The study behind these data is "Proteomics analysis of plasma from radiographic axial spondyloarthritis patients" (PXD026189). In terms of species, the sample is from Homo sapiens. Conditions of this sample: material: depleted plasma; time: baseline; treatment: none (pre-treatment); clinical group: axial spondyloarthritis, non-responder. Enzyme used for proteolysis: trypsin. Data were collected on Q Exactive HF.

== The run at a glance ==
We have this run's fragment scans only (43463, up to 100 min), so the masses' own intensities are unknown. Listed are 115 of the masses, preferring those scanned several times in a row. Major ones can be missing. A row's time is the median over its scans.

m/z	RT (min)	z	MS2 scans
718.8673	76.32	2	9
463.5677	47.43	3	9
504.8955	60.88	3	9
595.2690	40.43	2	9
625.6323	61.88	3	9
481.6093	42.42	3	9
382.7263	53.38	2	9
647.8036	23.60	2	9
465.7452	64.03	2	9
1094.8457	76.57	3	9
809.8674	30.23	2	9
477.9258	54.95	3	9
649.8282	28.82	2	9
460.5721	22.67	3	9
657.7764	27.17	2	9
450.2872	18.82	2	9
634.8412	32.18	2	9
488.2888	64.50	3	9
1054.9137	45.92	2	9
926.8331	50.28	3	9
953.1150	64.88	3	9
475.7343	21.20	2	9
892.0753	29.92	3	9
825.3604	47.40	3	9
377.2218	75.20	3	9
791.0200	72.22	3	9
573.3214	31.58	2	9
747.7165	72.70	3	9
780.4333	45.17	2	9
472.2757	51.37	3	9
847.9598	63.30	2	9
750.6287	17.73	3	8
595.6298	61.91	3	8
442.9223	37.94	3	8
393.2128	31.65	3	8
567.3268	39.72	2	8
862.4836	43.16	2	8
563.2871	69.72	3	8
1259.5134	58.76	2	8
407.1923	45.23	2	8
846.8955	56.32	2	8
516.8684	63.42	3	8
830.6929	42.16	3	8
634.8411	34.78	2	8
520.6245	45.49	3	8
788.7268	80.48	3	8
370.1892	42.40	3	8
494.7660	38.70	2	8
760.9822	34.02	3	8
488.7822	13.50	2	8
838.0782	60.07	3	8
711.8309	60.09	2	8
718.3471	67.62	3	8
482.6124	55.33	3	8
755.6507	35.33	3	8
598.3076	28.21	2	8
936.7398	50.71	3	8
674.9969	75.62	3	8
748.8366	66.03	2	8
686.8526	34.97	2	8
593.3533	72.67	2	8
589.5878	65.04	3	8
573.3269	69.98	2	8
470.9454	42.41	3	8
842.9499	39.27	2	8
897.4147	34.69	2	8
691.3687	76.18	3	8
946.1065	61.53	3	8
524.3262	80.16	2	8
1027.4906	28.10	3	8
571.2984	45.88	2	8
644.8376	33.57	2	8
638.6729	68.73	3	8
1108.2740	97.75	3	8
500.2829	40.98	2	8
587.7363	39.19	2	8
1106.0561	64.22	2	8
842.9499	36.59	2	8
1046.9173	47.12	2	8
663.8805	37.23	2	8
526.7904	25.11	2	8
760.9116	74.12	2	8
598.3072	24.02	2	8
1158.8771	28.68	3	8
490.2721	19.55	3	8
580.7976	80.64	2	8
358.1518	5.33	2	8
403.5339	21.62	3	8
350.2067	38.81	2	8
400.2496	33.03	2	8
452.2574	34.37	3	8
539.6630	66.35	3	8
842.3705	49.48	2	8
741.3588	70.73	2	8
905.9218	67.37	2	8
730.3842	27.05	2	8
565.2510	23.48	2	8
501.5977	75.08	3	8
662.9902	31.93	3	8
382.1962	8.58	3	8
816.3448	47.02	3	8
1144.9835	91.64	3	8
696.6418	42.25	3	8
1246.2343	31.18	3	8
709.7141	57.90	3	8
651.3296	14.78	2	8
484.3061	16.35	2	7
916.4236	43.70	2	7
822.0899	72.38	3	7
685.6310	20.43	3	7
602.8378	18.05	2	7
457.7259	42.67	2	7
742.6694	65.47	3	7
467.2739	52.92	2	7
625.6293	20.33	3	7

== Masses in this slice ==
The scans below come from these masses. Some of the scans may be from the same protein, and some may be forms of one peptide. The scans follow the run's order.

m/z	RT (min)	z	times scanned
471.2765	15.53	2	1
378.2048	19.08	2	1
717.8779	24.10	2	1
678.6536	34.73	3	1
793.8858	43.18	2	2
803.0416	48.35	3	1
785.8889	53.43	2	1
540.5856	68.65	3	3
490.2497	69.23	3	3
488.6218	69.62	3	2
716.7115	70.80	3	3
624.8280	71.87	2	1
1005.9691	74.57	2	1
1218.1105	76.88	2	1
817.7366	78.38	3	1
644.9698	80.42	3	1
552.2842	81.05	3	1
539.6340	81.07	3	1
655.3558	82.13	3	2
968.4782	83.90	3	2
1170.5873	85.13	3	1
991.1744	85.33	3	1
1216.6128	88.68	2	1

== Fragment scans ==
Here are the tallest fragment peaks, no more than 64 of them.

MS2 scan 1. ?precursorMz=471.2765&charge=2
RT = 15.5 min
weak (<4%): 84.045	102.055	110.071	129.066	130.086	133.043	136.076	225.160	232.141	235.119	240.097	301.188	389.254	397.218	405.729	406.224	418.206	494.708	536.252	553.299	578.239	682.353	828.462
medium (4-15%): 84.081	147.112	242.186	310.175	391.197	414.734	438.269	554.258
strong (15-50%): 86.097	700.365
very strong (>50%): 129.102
What it could be:
- IKFDKYK (99%)
Annotated peaks: 129.102: y_1-H2O; 700.365: y_5; 86.097: immonium L/I; 414.734: y_6++; 84.081: immonium K-NH3; 242.186: b_2; 438.269: y_3; 554.258: internal FDKY; 310.175: y_2; 391.197: internal KFD; 147.112: y_1; 553.299: y_4; 406.224: y_6-NH3++; 130.086: y_1-NH3; 828.462: y_6; 136.076: immonium Y; 682.353: y_5-H2O; 405.729: y_6-H2O++; 225.160: b_2-NH3; 389.254: b_3

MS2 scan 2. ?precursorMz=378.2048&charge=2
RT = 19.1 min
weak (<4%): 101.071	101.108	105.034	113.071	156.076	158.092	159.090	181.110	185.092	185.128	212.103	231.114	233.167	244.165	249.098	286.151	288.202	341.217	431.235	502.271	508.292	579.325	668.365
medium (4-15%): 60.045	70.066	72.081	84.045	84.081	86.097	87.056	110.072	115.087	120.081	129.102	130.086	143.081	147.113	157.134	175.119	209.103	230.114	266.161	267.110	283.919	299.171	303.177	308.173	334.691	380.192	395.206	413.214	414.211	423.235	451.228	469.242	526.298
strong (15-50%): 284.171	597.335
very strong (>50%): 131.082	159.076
What it could be:
- SAALEHK (99%)
Annotated peaks: 131.082: a_2; 159.076: b_2; 597.335: y_5; 284.171: y_2; 230.114: b_3; 110.072: immonium H; 526.298: y_4; 413.214: y_3; 299.171: y_5++; 266.161: y_2-H2O; 60.045: a_1; 395.206: y_3-H2O; 157.134: internal AL-CO; 334.691: y_6++; 86.097: immonium L/I; 129.102: y_1-H2O; 451.228: internal ALEH; 84.081: immonium K-NH3; 84.045: immonium E-H2O; 267.110: internal EH; 115.087: internal AA-CO; 147.113: y_1; 380.192: internal LEH; 130.086: y_1-NH3; 143.081: internal AA; 579.325: y_5-H2O; 249.098: internal EH-H2O; 185.128: internal AL; 101.108: immonium K; 212.103: b_3-H2O; 231.114: b_3 isotope; 508.292: y_4-H2O

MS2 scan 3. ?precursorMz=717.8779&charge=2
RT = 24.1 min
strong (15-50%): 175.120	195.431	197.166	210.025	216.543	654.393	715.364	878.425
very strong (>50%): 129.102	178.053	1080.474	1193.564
What it could be:
- KIISDYHQQFR (99%)
Annotated peaks: 1080.474: y_8; 1193.564: y_9; 175.120: y_1; 878.425: y_6; 715.364: y_5

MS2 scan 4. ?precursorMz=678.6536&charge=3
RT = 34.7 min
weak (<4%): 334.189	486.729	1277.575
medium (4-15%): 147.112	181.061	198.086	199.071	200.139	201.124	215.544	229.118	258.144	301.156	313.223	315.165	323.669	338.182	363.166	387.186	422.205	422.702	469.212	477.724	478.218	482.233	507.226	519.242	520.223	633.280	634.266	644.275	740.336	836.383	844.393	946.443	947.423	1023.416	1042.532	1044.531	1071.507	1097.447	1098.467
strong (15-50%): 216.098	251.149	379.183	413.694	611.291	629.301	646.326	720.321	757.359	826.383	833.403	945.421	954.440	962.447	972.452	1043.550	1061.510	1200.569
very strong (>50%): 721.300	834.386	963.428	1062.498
What it could be:
- IHSGSFQSQVELSNDQ[Deamidated]EK (55%)
- IHSGSFQSQVELSN[Deamidated]DQEK (40%)
Too few site-determining ions to place the modification firmly.
Annotated peaks for the first candidate: 963.428: y_8; 721.300: y_6; 1062.498: y_9; 834.386: y_7; 972.452: b_9; 757.359: b_7; 629.301: b_6; 216.098: internal QS; 826.383: b_8-H2O; 251.149: b_2; 945.421: y_8-H2O; 954.440: b_9-H2O; 611.291: b_6-H2O; 379.183: b_7++; 1200.569: b_11; 413.694: b_8-H2O++; 634.266: y_5; 422.702: b_8++; 482.233: b_5; 147.112: y_1; 844.393: b_8; 229.118: internal VE; 520.223: y_4; 477.724: b_9-H2O++; 258.144: y_2-H2O; 1071.507: b_10; 478.218: b_9-NH3++; 338.182: b_3; 387.186: y_3-H2O; 201.124: internal LS; 198.086: internal QS-H2O; 363.166: internal SFQ; 315.165: internal SQV; 740.336: b_7-NH3; 486.729: b_9++; 1277.575: y_11

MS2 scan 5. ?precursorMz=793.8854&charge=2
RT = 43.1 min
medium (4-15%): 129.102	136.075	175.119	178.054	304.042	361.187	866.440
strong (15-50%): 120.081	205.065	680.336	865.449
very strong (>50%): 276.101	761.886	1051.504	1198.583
What it could be:
- GM[Oxidation]ALFGEGKAEFTGR (99%)
Annotated peaks: 761.886: precursor-CH4SO++; 276.101: b_3; 1198.583: y_11; 865.449: y_8; 205.065: b_2; 680.336: y_6; 120.081: immonium F; 175.119: y_1

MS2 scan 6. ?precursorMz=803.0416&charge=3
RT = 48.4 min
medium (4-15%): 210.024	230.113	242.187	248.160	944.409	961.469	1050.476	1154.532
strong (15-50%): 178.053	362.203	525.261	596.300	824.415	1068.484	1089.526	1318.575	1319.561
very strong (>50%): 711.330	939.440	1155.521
What it could be:
- LKTQFNNNEYSQ[Deamidated]DLDAYNTK (95%)
Annotated peaks: 711.330: y_6; 939.440: y_8; 1155.521: y_10; 1089.526: b_9; 596.300: y_5; 1068.484: y_9; 824.415: y_7; 362.203: y_3; 525.261: y_4; 1318.575: y_11; 242.187: b_2; 1050.476: y_9-H2O; 248.160: y_2; 230.113: internal TQ

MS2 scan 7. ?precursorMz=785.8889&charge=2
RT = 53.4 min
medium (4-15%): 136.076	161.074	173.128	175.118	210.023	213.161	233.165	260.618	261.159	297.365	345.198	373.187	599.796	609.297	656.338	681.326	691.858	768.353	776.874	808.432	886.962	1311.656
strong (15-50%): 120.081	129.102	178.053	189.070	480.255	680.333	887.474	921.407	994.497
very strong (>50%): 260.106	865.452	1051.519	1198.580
Relative to scan 5, the neutral mass is about 15.99 Da lighter. Recurring here: scan 5's y_1, y_6, y_8 and y_11. Moved by the same mass: that scan's b_2 to 189.070, b_3 to 260.106.
What it could be:
- GMALFGEGKAEFTGR (99%)
Annotated peaks: 1051.519: y_10; 260.106: b_3; 1198.580: y_11; 865.452: y_8; 189.070: b_2; 680.333: y_6; 120.081: immonium F; 480.255: y_4; 994.497: y_9; 599.796: y_11++; 691.858: y_13++; 175.118: y_1; 161.074: a_2; 373.187: b_4; 345.198: a_4; 1311.656: y_12; 261.159: internal LF; 776.874: precursor-H2O++; 233.165: internal LF-CO; 808.432: y_7; 656.338: y_12++; 609.297: y_5

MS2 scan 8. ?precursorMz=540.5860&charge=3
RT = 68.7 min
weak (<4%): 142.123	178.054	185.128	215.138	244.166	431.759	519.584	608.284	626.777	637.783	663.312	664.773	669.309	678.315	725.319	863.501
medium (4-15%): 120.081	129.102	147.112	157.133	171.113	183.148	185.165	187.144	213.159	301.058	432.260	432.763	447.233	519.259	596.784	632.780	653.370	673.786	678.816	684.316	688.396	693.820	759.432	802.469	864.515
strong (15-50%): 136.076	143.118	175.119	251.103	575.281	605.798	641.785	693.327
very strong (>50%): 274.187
What it could be: no peptide assigned

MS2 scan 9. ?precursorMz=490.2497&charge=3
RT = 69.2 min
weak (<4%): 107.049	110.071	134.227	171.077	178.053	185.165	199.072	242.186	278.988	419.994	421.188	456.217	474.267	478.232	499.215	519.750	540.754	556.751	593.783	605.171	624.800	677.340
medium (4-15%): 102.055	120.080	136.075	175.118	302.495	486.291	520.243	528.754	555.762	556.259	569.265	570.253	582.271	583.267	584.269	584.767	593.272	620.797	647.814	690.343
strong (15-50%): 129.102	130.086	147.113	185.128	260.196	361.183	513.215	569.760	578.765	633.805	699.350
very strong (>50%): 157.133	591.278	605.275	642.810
What it could be:
- ALVEQGFTVPEIK with a calcium ion in place of two protons (+37.947 Da) (unlocalised) (90%)
Annotated peaks: 157.133: a_2; 642.810: y_11++; 147.113: y_1; 129.102: y_1-H2O; 260.196: y_2; 130.086: y_1-NH3; 633.805: y_11-H2O++; 185.128: b_2; 699.350: y_12++; 120.080: immonium F; 584.767: y_10-NH3++; 584.269: y_10-H2O++; 593.272: y_10++; 690.343: y_12-H2O++; 102.055: immonium E; 486.291: y_4; 242.186: y_2-H2O

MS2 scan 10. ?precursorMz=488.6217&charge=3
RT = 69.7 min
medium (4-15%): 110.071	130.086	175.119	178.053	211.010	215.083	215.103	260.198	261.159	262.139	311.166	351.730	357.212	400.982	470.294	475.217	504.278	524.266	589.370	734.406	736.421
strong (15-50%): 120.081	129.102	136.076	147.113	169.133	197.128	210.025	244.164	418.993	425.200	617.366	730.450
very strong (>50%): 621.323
What it could be:
- FLKN[Deamidated]IILPVYDK (98%)
Annotated peaks: 621.323: y_5; 730.450: b_6; 617.366: b_5; 425.200: y_3; 129.102: y_1-H2O; 120.081: immonium F; 147.113: y_1; 197.128: internal PV; 136.076: immonium Y; 169.133: internal PV-CO; 475.217: internal PVYD; 262.139: y_2; 311.166: y_5++; 357.212: b_6-NH3++; 504.278: b_4; 524.266: y_4; 470.294: internal LKN[Deamidated]I; 130.086: y_1-NH3; 734.406: y_6; 589.370: a_5; 261.159: b_2

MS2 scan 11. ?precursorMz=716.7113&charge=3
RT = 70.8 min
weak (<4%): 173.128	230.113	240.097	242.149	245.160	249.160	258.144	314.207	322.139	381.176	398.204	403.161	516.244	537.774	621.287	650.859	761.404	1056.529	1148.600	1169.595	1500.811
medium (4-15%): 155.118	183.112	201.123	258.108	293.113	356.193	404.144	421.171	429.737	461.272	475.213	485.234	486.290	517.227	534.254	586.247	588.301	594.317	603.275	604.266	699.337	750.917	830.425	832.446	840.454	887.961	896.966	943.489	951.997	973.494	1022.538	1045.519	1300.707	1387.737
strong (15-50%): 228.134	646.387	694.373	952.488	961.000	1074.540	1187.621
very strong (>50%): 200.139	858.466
What it could be:
- NIQEYLSILTDPDGKGKEK (99%)
Annotated peaks: 200.139: a_2; 858.466: y_8; 952.488: y_17-NH3++; 1074.540: y_10; 1187.621: y_11; 228.134: b_2; 961.000: y_17++; 646.387: y_6; 694.373: y_13++; 183.112: internal LS-H2O; 896.966: y_16++; 973.494: y_9; 832.446: y_15++; 429.737: y_8++; 421.171: internal QEY; 258.108: internal QE; 461.272: y_4; 750.917: y_14++; 356.193: b_3; 951.997: y_17-H2O++; 1300.707: y_12; 840.454: y_8-H2O; 943.489: b_8-H2O; 201.123: internal LS; 887.961: y_16-H2O++; 594.317: y_11++; 485.234: b_4; 534.254: internal IQEY; 293.113: internal EY; 314.207: internal LSI; 173.128: internal LS-CO; 1500.811: y_14; 650.859: y_12++; 1056.529: y_10-H2O; 240.097: internal QE-H2O; 258.144: y_2-H2O; 242.149: internal IQ; 230.113: internal QE-CO; 403.161: internal QEY-H2O; 537.774: y_10++; 398.204: internal PDGK

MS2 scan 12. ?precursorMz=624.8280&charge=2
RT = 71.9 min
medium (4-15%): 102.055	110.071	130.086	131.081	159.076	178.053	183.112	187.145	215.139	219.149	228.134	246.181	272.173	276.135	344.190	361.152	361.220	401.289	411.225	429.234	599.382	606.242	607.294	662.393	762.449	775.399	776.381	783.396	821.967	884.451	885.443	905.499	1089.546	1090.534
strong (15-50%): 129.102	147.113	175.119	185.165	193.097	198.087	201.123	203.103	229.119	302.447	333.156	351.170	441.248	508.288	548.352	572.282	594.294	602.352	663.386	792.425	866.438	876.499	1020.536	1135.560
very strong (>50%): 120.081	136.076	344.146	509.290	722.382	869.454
What it could be:
- IDDIW[Trp->Kynurenin]NLEVK (90%)
Annotated peaks: 344.146: b_3; 792.425: y_6; 201.123: a_2; 229.119: b_2; 1135.560: y_9; 1020.536: y_8; 147.113: y_1; 129.102: y_1-H2O; 602.352: y_5; 246.181: y_2; 130.086: y_1-NH3; 775.399: y_6-NH3; 102.055: immonium E

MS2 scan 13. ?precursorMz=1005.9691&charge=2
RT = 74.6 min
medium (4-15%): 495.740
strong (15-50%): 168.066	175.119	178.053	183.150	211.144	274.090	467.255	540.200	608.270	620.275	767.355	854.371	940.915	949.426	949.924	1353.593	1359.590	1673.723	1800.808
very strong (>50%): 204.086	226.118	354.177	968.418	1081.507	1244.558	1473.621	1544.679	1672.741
What it could be:
- LPQQANDYLNSFNW[Oxidation]ER (70%)
Annotated peaks: 1473.621: y_11; 1544.679: y_12; 1244.558: y_9; 354.177: internal PQQ; 968.418: y_7; 226.118: internal PQ; 1081.507: y_8; 1672.741: y_13; 854.371: y_6; 767.355: b_7; 949.924: y_15++ isotope; 175.119: y_1; 1359.590: y_10; 211.144: b_2; 620.275: y_4; 467.255: b_4; 1800.808: y_14; 949.426: y_15++; 940.915: y_15-NH3++; 183.150: a_2

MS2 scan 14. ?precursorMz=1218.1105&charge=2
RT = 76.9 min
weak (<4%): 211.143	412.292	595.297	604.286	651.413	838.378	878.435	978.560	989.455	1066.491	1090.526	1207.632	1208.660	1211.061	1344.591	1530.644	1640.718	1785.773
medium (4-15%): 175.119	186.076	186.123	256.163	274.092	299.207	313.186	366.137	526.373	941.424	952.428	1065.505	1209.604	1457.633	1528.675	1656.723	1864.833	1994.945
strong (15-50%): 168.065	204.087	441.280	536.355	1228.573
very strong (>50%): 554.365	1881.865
What it could be:
- AALGKLPQQANDYLNSFNWER (99%)
Annotated peaks: 1881.865: y_15; 554.365: b_6; 536.355: b_6-H2O; 441.280: b_5; 1228.573: y_9; 186.123: internal GK; 1994.945: y_16; 526.373: a_6; 299.207: internal LGK; 1528.675: y_12; 1864.833: y_15-NH3; 313.186: b_4; 1457.633: y_11; 256.163: b_3; 175.119: y_1; 941.424: y_15++; 1065.505: y_8; 952.428: y_7; 1656.723: y_13; 1209.604: precursor-NH3++; 604.286: y_4; 838.378: y_6; 1090.526: y_18++; 211.143: internal LP; 1207.632: b_12; 978.560: b_10; 989.455: y_16-NH3++; 412.292: internal LGKL; 651.413: b_7

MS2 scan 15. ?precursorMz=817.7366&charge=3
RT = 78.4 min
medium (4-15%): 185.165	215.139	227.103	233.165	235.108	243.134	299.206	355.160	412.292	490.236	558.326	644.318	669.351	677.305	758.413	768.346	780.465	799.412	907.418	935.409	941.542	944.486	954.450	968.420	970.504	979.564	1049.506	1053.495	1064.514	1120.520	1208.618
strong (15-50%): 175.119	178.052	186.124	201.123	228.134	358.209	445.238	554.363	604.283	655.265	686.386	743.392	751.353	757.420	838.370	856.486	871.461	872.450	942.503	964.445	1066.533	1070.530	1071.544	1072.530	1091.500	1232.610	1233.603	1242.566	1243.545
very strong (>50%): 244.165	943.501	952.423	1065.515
What it could be:
- GESKLEVLN[Deamidated]FDFQ[Deamidated]ANAQLSNPK (80%)
- GESKLEVLN[Deamidated]FDFQAN[Deamidated]AQLSNPK (10%)
- GESKLEVLNFDFQ[Deamidated]AN[Deamidated]AQLSNPK (5%)
Too few site-determining ions to place the modification firmly.
Annotated peaks for the first candidate: 943.501: y_9 isotope; 244.165: y_2; 942.503: y_9; 871.461: y_8; 743.392: b_7; 1071.544: y_10; 358.209: y_3; 1233.603: b_11; 445.238: y_4; 757.420: y_7; 686.386: y_6; 856.486: b_8; 558.326: y_5; 644.318: b_6; 669.351: y_6-NH3

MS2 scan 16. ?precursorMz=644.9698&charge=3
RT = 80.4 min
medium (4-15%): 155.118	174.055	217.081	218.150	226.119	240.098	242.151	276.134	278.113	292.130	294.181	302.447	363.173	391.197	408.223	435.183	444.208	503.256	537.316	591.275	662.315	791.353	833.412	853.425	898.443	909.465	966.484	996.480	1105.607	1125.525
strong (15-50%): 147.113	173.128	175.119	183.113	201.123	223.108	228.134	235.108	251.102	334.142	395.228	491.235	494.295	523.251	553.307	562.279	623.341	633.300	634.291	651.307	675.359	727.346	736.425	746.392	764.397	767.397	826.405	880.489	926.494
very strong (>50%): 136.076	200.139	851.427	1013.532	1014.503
What it could be:
- NLTDFAEQYSIQDW[Trp->Kynurenin]AK (90%)
Annotated peaks: 136.076: immonium Y; 851.427: y_7; 200.139: a_2; 764.397: y_6; 651.307: y_5; 223.108: internal YS-CO; 147.113: y_1; 523.251: y_4; 251.102: internal YS; 634.291: y_5-NH3; 228.134: b_2; 633.300: y_5-H2O; 746.392: y_6-H2O; 201.123: y_2-NH3; 334.142: internal DFA; 662.315: b_6; 1125.525: y_9-NH3; 391.197: y_3-NH3; 996.480: y_8-H2O; 791.353: b_7; 444.208: b_4; 292.130: internal QY; 217.081: internal TD; 408.223: y_3; 242.151: internal IQ; 218.150: y_2; 833.412: y_7-H2O; 591.275: b_5

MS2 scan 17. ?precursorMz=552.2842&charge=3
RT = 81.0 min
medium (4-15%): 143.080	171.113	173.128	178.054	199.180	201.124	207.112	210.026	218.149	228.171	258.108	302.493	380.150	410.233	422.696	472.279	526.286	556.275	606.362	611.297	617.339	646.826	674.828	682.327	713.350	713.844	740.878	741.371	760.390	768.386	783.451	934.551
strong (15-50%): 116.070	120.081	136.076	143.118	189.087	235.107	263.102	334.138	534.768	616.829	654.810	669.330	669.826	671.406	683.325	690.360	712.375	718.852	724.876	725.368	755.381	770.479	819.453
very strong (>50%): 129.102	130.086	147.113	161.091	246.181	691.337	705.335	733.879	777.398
What it could be: unidentified

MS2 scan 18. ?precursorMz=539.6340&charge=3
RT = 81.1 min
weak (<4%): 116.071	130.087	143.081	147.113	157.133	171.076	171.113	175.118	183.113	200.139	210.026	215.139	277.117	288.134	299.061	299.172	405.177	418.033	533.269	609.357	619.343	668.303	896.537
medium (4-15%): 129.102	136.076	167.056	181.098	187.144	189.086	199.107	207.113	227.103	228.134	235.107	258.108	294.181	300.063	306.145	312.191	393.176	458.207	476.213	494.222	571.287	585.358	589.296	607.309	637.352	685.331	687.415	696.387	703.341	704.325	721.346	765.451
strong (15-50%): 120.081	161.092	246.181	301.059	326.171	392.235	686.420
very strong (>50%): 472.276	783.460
What it could be:
- TSSFALNLPTLPEVK (99%)
Annotated peaks: 783.460: y_7; 472.276: y_4; 246.181: y_2; 326.171: internal PEV; 120.081: immonium F; 392.235: y_7++; 161.092: a_2; 227.103: internal PE; 704.325: b_7-NH3; 494.222: b_5; 765.451: y_7-H2O; 585.358: y_5; 306.145: internal SFA; 228.134: internal LN; 129.102: y_1-H2O; 476.213: b_5-H2O; 703.341: b_7-H2O; 199.107: internal PT; 181.098: internal PT-H2O; 607.309: b_6; 589.296: b_6-H2O; 189.086: b_2; 207.113: internal SF-CO; 721.346: b_7; 187.144: internal TL-CO; 235.107: internal SF; 637.352: internal PTLPEV; 258.108: b_3-H2O; 312.191: internal LPT; 393.176: internal SSFA; 294.181: internal LPT-H2O; 299.172: internal ALN; 171.113: internal PT-CO; 200.139: internal LN-CO; 147.113: y_1; 215.139: internal TL; 896.537: y_8; 405.177: b_4-H2O; 288.134: internal SFA-H2O; 171.076: b_2-H2O; 130.087: y_1-NH3

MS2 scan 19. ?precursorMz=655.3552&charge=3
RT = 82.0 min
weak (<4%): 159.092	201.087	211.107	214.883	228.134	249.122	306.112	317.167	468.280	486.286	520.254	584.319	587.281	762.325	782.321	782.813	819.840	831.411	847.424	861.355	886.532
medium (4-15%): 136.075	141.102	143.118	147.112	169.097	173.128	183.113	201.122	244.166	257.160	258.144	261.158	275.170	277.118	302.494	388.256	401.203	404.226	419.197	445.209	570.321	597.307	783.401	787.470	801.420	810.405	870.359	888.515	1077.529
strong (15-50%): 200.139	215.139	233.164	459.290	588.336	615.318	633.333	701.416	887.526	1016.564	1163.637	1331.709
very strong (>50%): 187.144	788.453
What it could be:
- TILGTM[Oxidation]PAFEVSLQ[Deamidated]ALQK (99%)
Annotated peaks: 187.144: a_2; 788.453: y_7; 215.139: b_2; 1163.637: y_10; 615.318: b_6-H2O; 887.526: y_8; 633.333: b_6; 588.336: y_5; 1016.564: y_9; 459.290: y_4; 701.416: y_6; 1331.709: y_12; 147.112: y_1; 275.170: y_2; 277.118: internal FE; 801.420: b_8; 388.256: y_3; 173.128: internal SL-CO; 201.122: internal SL; 445.209: internal PAFE; 258.144: y_2-NH3; 810.405: y_15-NH3++; 183.113: internal SL-H2O; 401.203: internal SLQ[Deamidated]A; 419.197: internal LGTM[Oxidation]; 783.401: b_8-H2O; 1077.529: b_10; 257.160: y_2-H2O; 141.102: internal PA-CO; 169.097: internal PA; 486.286: b_5; 201.087: internal Q[Deamidated]A; 468.280: b_5-H2O; 249.122: internal FE-CO; 306.112: internal GTM[Oxidation]

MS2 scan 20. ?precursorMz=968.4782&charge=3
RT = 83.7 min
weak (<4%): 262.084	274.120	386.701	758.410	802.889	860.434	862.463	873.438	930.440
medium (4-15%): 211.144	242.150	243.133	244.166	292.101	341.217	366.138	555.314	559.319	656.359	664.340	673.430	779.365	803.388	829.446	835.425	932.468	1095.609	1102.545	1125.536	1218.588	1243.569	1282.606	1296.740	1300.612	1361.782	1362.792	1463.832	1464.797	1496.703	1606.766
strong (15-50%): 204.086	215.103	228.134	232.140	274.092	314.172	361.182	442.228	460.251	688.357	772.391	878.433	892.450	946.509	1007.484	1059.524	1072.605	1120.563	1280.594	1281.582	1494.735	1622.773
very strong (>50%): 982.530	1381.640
What it could be:
- LPQQANDYLNSFNWERQVSHAKEK as its M+1 isotope (55%)
Annotated peaks: 1494.735: y_12-NH3; 1059.524: y_17-H2O++; 211.144: b_2; 1282.606: y_21++; 1102.545: b_18++; 1218.588: y_20++; 873.438: y_14++; 930.440: b_8

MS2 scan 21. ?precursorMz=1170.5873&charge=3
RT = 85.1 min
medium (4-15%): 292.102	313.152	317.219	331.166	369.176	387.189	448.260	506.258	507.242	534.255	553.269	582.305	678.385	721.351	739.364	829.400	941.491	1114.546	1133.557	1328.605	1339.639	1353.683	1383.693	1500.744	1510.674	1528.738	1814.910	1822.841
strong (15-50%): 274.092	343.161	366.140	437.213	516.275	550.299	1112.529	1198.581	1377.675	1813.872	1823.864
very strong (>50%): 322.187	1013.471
What it could be:
- LNDLNSVLVM[Oxidation]PTFHVPFTDLQVPSC[Trioxidation]KLDFR (35%)
Annotated peaks: 1013.471: y_8; 322.187: y_2; 343.161: b_3; 550.299: y_4; 437.213: y_3; 1813.872: y_15; 1377.675: y_23++; 1112.529: y_9; 739.364: b_7-NH3; 678.385: y_5; 1528.738: b_27-NH3++; 553.269: b_5-NH3; 1353.683: y_11; 582.305: internal PTFHV; 507.242: y_8++

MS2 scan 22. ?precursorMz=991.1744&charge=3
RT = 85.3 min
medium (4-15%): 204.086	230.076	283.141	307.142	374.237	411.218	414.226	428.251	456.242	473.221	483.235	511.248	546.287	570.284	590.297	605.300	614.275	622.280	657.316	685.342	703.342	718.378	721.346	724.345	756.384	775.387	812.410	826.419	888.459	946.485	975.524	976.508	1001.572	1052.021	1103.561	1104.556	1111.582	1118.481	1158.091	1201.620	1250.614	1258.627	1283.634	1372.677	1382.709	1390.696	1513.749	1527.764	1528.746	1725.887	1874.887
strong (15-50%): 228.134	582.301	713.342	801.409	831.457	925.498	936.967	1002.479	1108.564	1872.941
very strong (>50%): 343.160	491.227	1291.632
What it could be:
- LNDLNSVLVMPTFHVPFTDLQVPSC[Carbamidomethyl]K (99%)
Annotated peaks: 491.227: y_4; 1291.632: y_11; 343.160: b_3; 1108.564: y_19++; 228.134: b_2; 1002.479: y_17++; 1872.941: y_16; 936.967: y_16++; 582.301: internal PTFHV; 1258.627: y_22++; 590.297: y_5; 1527.764: y_13; 1390.696: y_12; 1201.620: y_21++; 1052.021: y_18++; 428.251: a_4; 473.221: y_4-H2O; 456.242: b_4; 307.142: y_2; 483.235: internal PTFH; 570.284: b_5; 1158.091: y_20++; 756.384: b_7; 230.076: internal ND; 888.459: y_15++; 1372.677: y_24++; 657.316: b_6

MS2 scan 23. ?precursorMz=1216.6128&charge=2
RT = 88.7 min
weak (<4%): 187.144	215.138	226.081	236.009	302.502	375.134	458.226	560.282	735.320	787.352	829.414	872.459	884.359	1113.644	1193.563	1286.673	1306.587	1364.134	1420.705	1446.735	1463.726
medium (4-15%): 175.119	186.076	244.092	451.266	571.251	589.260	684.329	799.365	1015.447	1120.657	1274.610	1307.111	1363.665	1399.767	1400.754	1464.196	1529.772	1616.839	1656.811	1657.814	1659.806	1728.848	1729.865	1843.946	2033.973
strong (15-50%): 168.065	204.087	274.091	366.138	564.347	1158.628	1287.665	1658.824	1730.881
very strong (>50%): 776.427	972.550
What it could be:
- TIDQMLNSELQ[Deamidated]WPVPDIYLR (98%)
Annotated peaks: 972.550: y_8; 776.427: y_6; 1158.628: y_9; 1730.881: y_14; 1287.665: y_10; 564.347: y_4; 1529.772: y_12; 1400.754: y_11; 1616.839: y_13; 589.260: b_5; 244.092: internal DQ; 175.119: y_1; 451.266: y_3; 1843.946: y_15; 1656.811: b_14; 684.329: b_6-H2O; 571.251: b_5-H2O; 799.365: b_7-NH3; 1274.610: b_11; 1015.447: b_9-NH3; 215.138: b_2; 458.226: b_4; 187.144: a_2; 375.134: internal DQM

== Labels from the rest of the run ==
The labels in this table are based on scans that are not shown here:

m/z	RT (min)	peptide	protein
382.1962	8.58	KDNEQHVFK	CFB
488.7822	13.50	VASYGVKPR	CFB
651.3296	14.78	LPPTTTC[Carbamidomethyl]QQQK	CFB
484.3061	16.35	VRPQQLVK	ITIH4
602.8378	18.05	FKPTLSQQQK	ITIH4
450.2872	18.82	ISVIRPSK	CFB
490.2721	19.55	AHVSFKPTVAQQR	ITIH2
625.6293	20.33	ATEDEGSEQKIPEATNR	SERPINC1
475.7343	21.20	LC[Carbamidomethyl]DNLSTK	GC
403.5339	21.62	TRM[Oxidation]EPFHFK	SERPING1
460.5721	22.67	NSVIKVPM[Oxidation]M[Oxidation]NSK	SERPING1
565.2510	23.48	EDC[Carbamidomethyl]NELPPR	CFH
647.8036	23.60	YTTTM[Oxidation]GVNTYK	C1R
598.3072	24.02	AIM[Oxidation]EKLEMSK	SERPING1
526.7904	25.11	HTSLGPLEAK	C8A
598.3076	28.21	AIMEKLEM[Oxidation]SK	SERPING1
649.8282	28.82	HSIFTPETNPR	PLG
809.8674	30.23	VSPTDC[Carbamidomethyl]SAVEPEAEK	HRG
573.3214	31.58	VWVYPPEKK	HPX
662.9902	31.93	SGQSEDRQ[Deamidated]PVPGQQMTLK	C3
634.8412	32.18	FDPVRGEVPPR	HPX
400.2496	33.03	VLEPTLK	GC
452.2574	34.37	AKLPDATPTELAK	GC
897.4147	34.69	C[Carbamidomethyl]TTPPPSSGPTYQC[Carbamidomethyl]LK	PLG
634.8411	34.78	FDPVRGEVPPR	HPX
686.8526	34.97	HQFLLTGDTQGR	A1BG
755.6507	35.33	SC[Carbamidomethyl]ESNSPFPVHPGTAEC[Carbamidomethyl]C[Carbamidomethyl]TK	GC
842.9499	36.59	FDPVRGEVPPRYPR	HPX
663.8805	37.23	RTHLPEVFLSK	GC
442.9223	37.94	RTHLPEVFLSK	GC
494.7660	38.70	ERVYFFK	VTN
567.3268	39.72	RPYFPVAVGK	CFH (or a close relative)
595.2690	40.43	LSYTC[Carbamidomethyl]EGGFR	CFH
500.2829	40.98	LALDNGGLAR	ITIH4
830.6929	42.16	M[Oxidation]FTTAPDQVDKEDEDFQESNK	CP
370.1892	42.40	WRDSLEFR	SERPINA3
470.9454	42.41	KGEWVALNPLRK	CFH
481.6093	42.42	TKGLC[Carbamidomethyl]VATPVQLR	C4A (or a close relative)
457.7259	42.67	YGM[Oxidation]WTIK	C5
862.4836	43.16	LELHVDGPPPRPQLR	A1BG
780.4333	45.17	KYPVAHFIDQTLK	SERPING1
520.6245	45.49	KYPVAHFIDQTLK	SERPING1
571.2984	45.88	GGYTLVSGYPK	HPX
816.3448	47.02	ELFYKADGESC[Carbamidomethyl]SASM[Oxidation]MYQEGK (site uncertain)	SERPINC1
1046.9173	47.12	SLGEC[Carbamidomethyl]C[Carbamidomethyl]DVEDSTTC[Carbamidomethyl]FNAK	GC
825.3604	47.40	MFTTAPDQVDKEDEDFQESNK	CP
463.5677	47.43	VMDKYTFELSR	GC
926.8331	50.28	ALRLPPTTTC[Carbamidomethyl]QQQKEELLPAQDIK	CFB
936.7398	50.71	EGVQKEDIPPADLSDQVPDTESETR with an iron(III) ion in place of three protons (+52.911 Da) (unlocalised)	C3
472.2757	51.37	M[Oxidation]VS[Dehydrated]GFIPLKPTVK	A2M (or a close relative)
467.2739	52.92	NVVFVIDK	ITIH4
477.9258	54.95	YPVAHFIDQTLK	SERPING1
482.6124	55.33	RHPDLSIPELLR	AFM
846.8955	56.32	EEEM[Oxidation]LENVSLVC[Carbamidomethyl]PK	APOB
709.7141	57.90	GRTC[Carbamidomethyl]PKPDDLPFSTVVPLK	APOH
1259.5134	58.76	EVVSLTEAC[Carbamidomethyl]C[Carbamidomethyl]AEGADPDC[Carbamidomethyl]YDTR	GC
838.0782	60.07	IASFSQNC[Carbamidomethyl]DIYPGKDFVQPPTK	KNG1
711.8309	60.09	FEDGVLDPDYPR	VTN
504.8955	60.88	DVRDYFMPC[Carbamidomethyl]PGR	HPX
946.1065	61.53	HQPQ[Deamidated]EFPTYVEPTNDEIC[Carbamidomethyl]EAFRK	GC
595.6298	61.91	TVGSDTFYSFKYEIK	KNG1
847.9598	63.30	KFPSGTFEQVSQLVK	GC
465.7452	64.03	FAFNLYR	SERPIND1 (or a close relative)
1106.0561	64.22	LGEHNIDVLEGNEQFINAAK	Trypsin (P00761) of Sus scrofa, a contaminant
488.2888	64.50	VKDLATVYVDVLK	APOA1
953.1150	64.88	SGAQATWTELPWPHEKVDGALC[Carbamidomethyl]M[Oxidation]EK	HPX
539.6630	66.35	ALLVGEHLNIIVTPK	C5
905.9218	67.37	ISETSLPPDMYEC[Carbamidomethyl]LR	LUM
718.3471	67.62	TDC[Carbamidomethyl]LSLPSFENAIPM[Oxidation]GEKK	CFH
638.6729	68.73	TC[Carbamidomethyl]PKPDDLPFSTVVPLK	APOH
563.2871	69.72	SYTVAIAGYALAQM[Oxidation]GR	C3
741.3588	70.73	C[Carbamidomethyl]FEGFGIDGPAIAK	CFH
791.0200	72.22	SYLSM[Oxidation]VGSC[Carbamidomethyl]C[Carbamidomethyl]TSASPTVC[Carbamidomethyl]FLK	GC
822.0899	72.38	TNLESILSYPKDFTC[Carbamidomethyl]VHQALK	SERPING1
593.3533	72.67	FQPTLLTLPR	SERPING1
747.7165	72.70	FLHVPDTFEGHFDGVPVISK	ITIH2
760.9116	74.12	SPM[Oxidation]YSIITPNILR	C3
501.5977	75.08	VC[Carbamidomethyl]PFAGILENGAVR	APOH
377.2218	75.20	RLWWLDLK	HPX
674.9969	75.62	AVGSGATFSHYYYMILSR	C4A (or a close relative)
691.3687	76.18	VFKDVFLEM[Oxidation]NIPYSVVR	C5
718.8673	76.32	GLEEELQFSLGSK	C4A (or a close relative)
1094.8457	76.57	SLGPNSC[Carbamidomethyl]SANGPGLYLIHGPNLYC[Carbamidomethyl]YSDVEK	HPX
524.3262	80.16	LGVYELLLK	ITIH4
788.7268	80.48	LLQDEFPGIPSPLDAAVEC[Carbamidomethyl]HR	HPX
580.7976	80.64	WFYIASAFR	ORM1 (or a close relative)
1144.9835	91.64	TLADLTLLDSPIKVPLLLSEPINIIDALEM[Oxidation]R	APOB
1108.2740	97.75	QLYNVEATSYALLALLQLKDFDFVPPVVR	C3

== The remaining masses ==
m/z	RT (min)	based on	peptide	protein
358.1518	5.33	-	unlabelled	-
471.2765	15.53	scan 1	IKFDKYK	APOB
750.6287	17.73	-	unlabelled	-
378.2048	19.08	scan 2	SAALEHK	APOB
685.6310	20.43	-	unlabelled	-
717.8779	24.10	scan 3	KIISDYHQQFR	APOB
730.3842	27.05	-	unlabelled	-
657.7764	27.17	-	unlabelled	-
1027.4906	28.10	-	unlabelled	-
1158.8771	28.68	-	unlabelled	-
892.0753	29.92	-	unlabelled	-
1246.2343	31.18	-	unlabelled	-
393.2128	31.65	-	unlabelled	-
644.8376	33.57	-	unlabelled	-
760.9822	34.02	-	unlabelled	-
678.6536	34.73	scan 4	IHSGSFQSQVELSNDQ[Deamidated]EK (site uncertain)	APOB
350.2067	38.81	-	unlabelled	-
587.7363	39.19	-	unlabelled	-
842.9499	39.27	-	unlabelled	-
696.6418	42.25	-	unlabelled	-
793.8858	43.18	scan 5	GM[Oxidation]ALFGEGKAEFTGR	APOB
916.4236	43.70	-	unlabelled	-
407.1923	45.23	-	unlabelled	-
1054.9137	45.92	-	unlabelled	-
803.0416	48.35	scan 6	LKTQFNNNEYSQ[Deamidated]DLDAYNTK	APOB
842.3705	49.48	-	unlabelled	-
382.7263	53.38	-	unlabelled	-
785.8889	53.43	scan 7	GMALFGEGKAEFTGR	APOB
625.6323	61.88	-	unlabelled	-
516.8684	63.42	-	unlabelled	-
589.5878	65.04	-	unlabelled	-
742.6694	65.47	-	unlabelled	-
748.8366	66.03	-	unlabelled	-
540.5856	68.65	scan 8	unlabelled	-
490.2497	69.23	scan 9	ALVEQGFTVPEIK with a calcium ion in place of two protons (+37.947 Da) (unlocalised)	APOB
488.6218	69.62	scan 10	FLKN[Deamidated]IILPVYDK	APOB
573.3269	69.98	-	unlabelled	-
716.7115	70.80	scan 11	NIQEYLSILTDPDGKGKEK	APOB
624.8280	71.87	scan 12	IDDIW[Trp->Kynurenin]NLEVK	APOB
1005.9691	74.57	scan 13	LPQQANDYLNSFNW[Oxidation]ER (uncertain)	APOB, if the peptide is right
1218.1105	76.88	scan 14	AALGKLPQQANDYLNSFNWER	APOB
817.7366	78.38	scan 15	GESKLEVLN[Deamidated]FDFQ[Deamidated]ANAQLSNPK (site uncertain)	APOB
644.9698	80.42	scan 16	NLTDFAEQYSIQDW[Trp->Kynurenin]AK	APOB
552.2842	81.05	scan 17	unlabelled	-
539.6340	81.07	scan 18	TSSFALNLPTLPEVK	APOB
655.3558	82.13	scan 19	TILGTM[Oxidation]PAFEVSLQ[Deamidated]ALQK	APOB
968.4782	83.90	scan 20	LPQQANDYLNSFNWERQVSHAKEK as its M+1 isotope (uncertain)	APOB, if the peptide is right
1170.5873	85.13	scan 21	LNDLNSVLVM[Oxidation]PTFHVPFTDLQVPSC[Trioxidation]KLDFR (only a guess)	APOB, if the peptide is right
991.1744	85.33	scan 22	LNDLNSVLVMPTFHVPFTDLQVPSC[Carbamidomethyl]K	APOB
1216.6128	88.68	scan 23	TIDQMLNSELQ[Deamidated]WPVPDIYLR	APOB

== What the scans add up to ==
- Scans 1, 2, 3, 4, 5, 6, 7, 9, 10, 11, 12, 14, 15, 16, 18, 19, 22 and 23: 17 peptides of Apolipoprotein B-100 (APOB, P04114). These scans cover residues 1961-1967, 1983-2002, 2113-2133, 2560-2575, 2579-2609, 2675-2694, 2797-2818, 3006-3020, 3228-3234, 3538-3547, 3639-3656, 3671-3682, 3737-3762, 3776-3790, 4447-4465 and 4486-4496 of its 4563 residues. Scans 13, 20 and 21 may belong here too.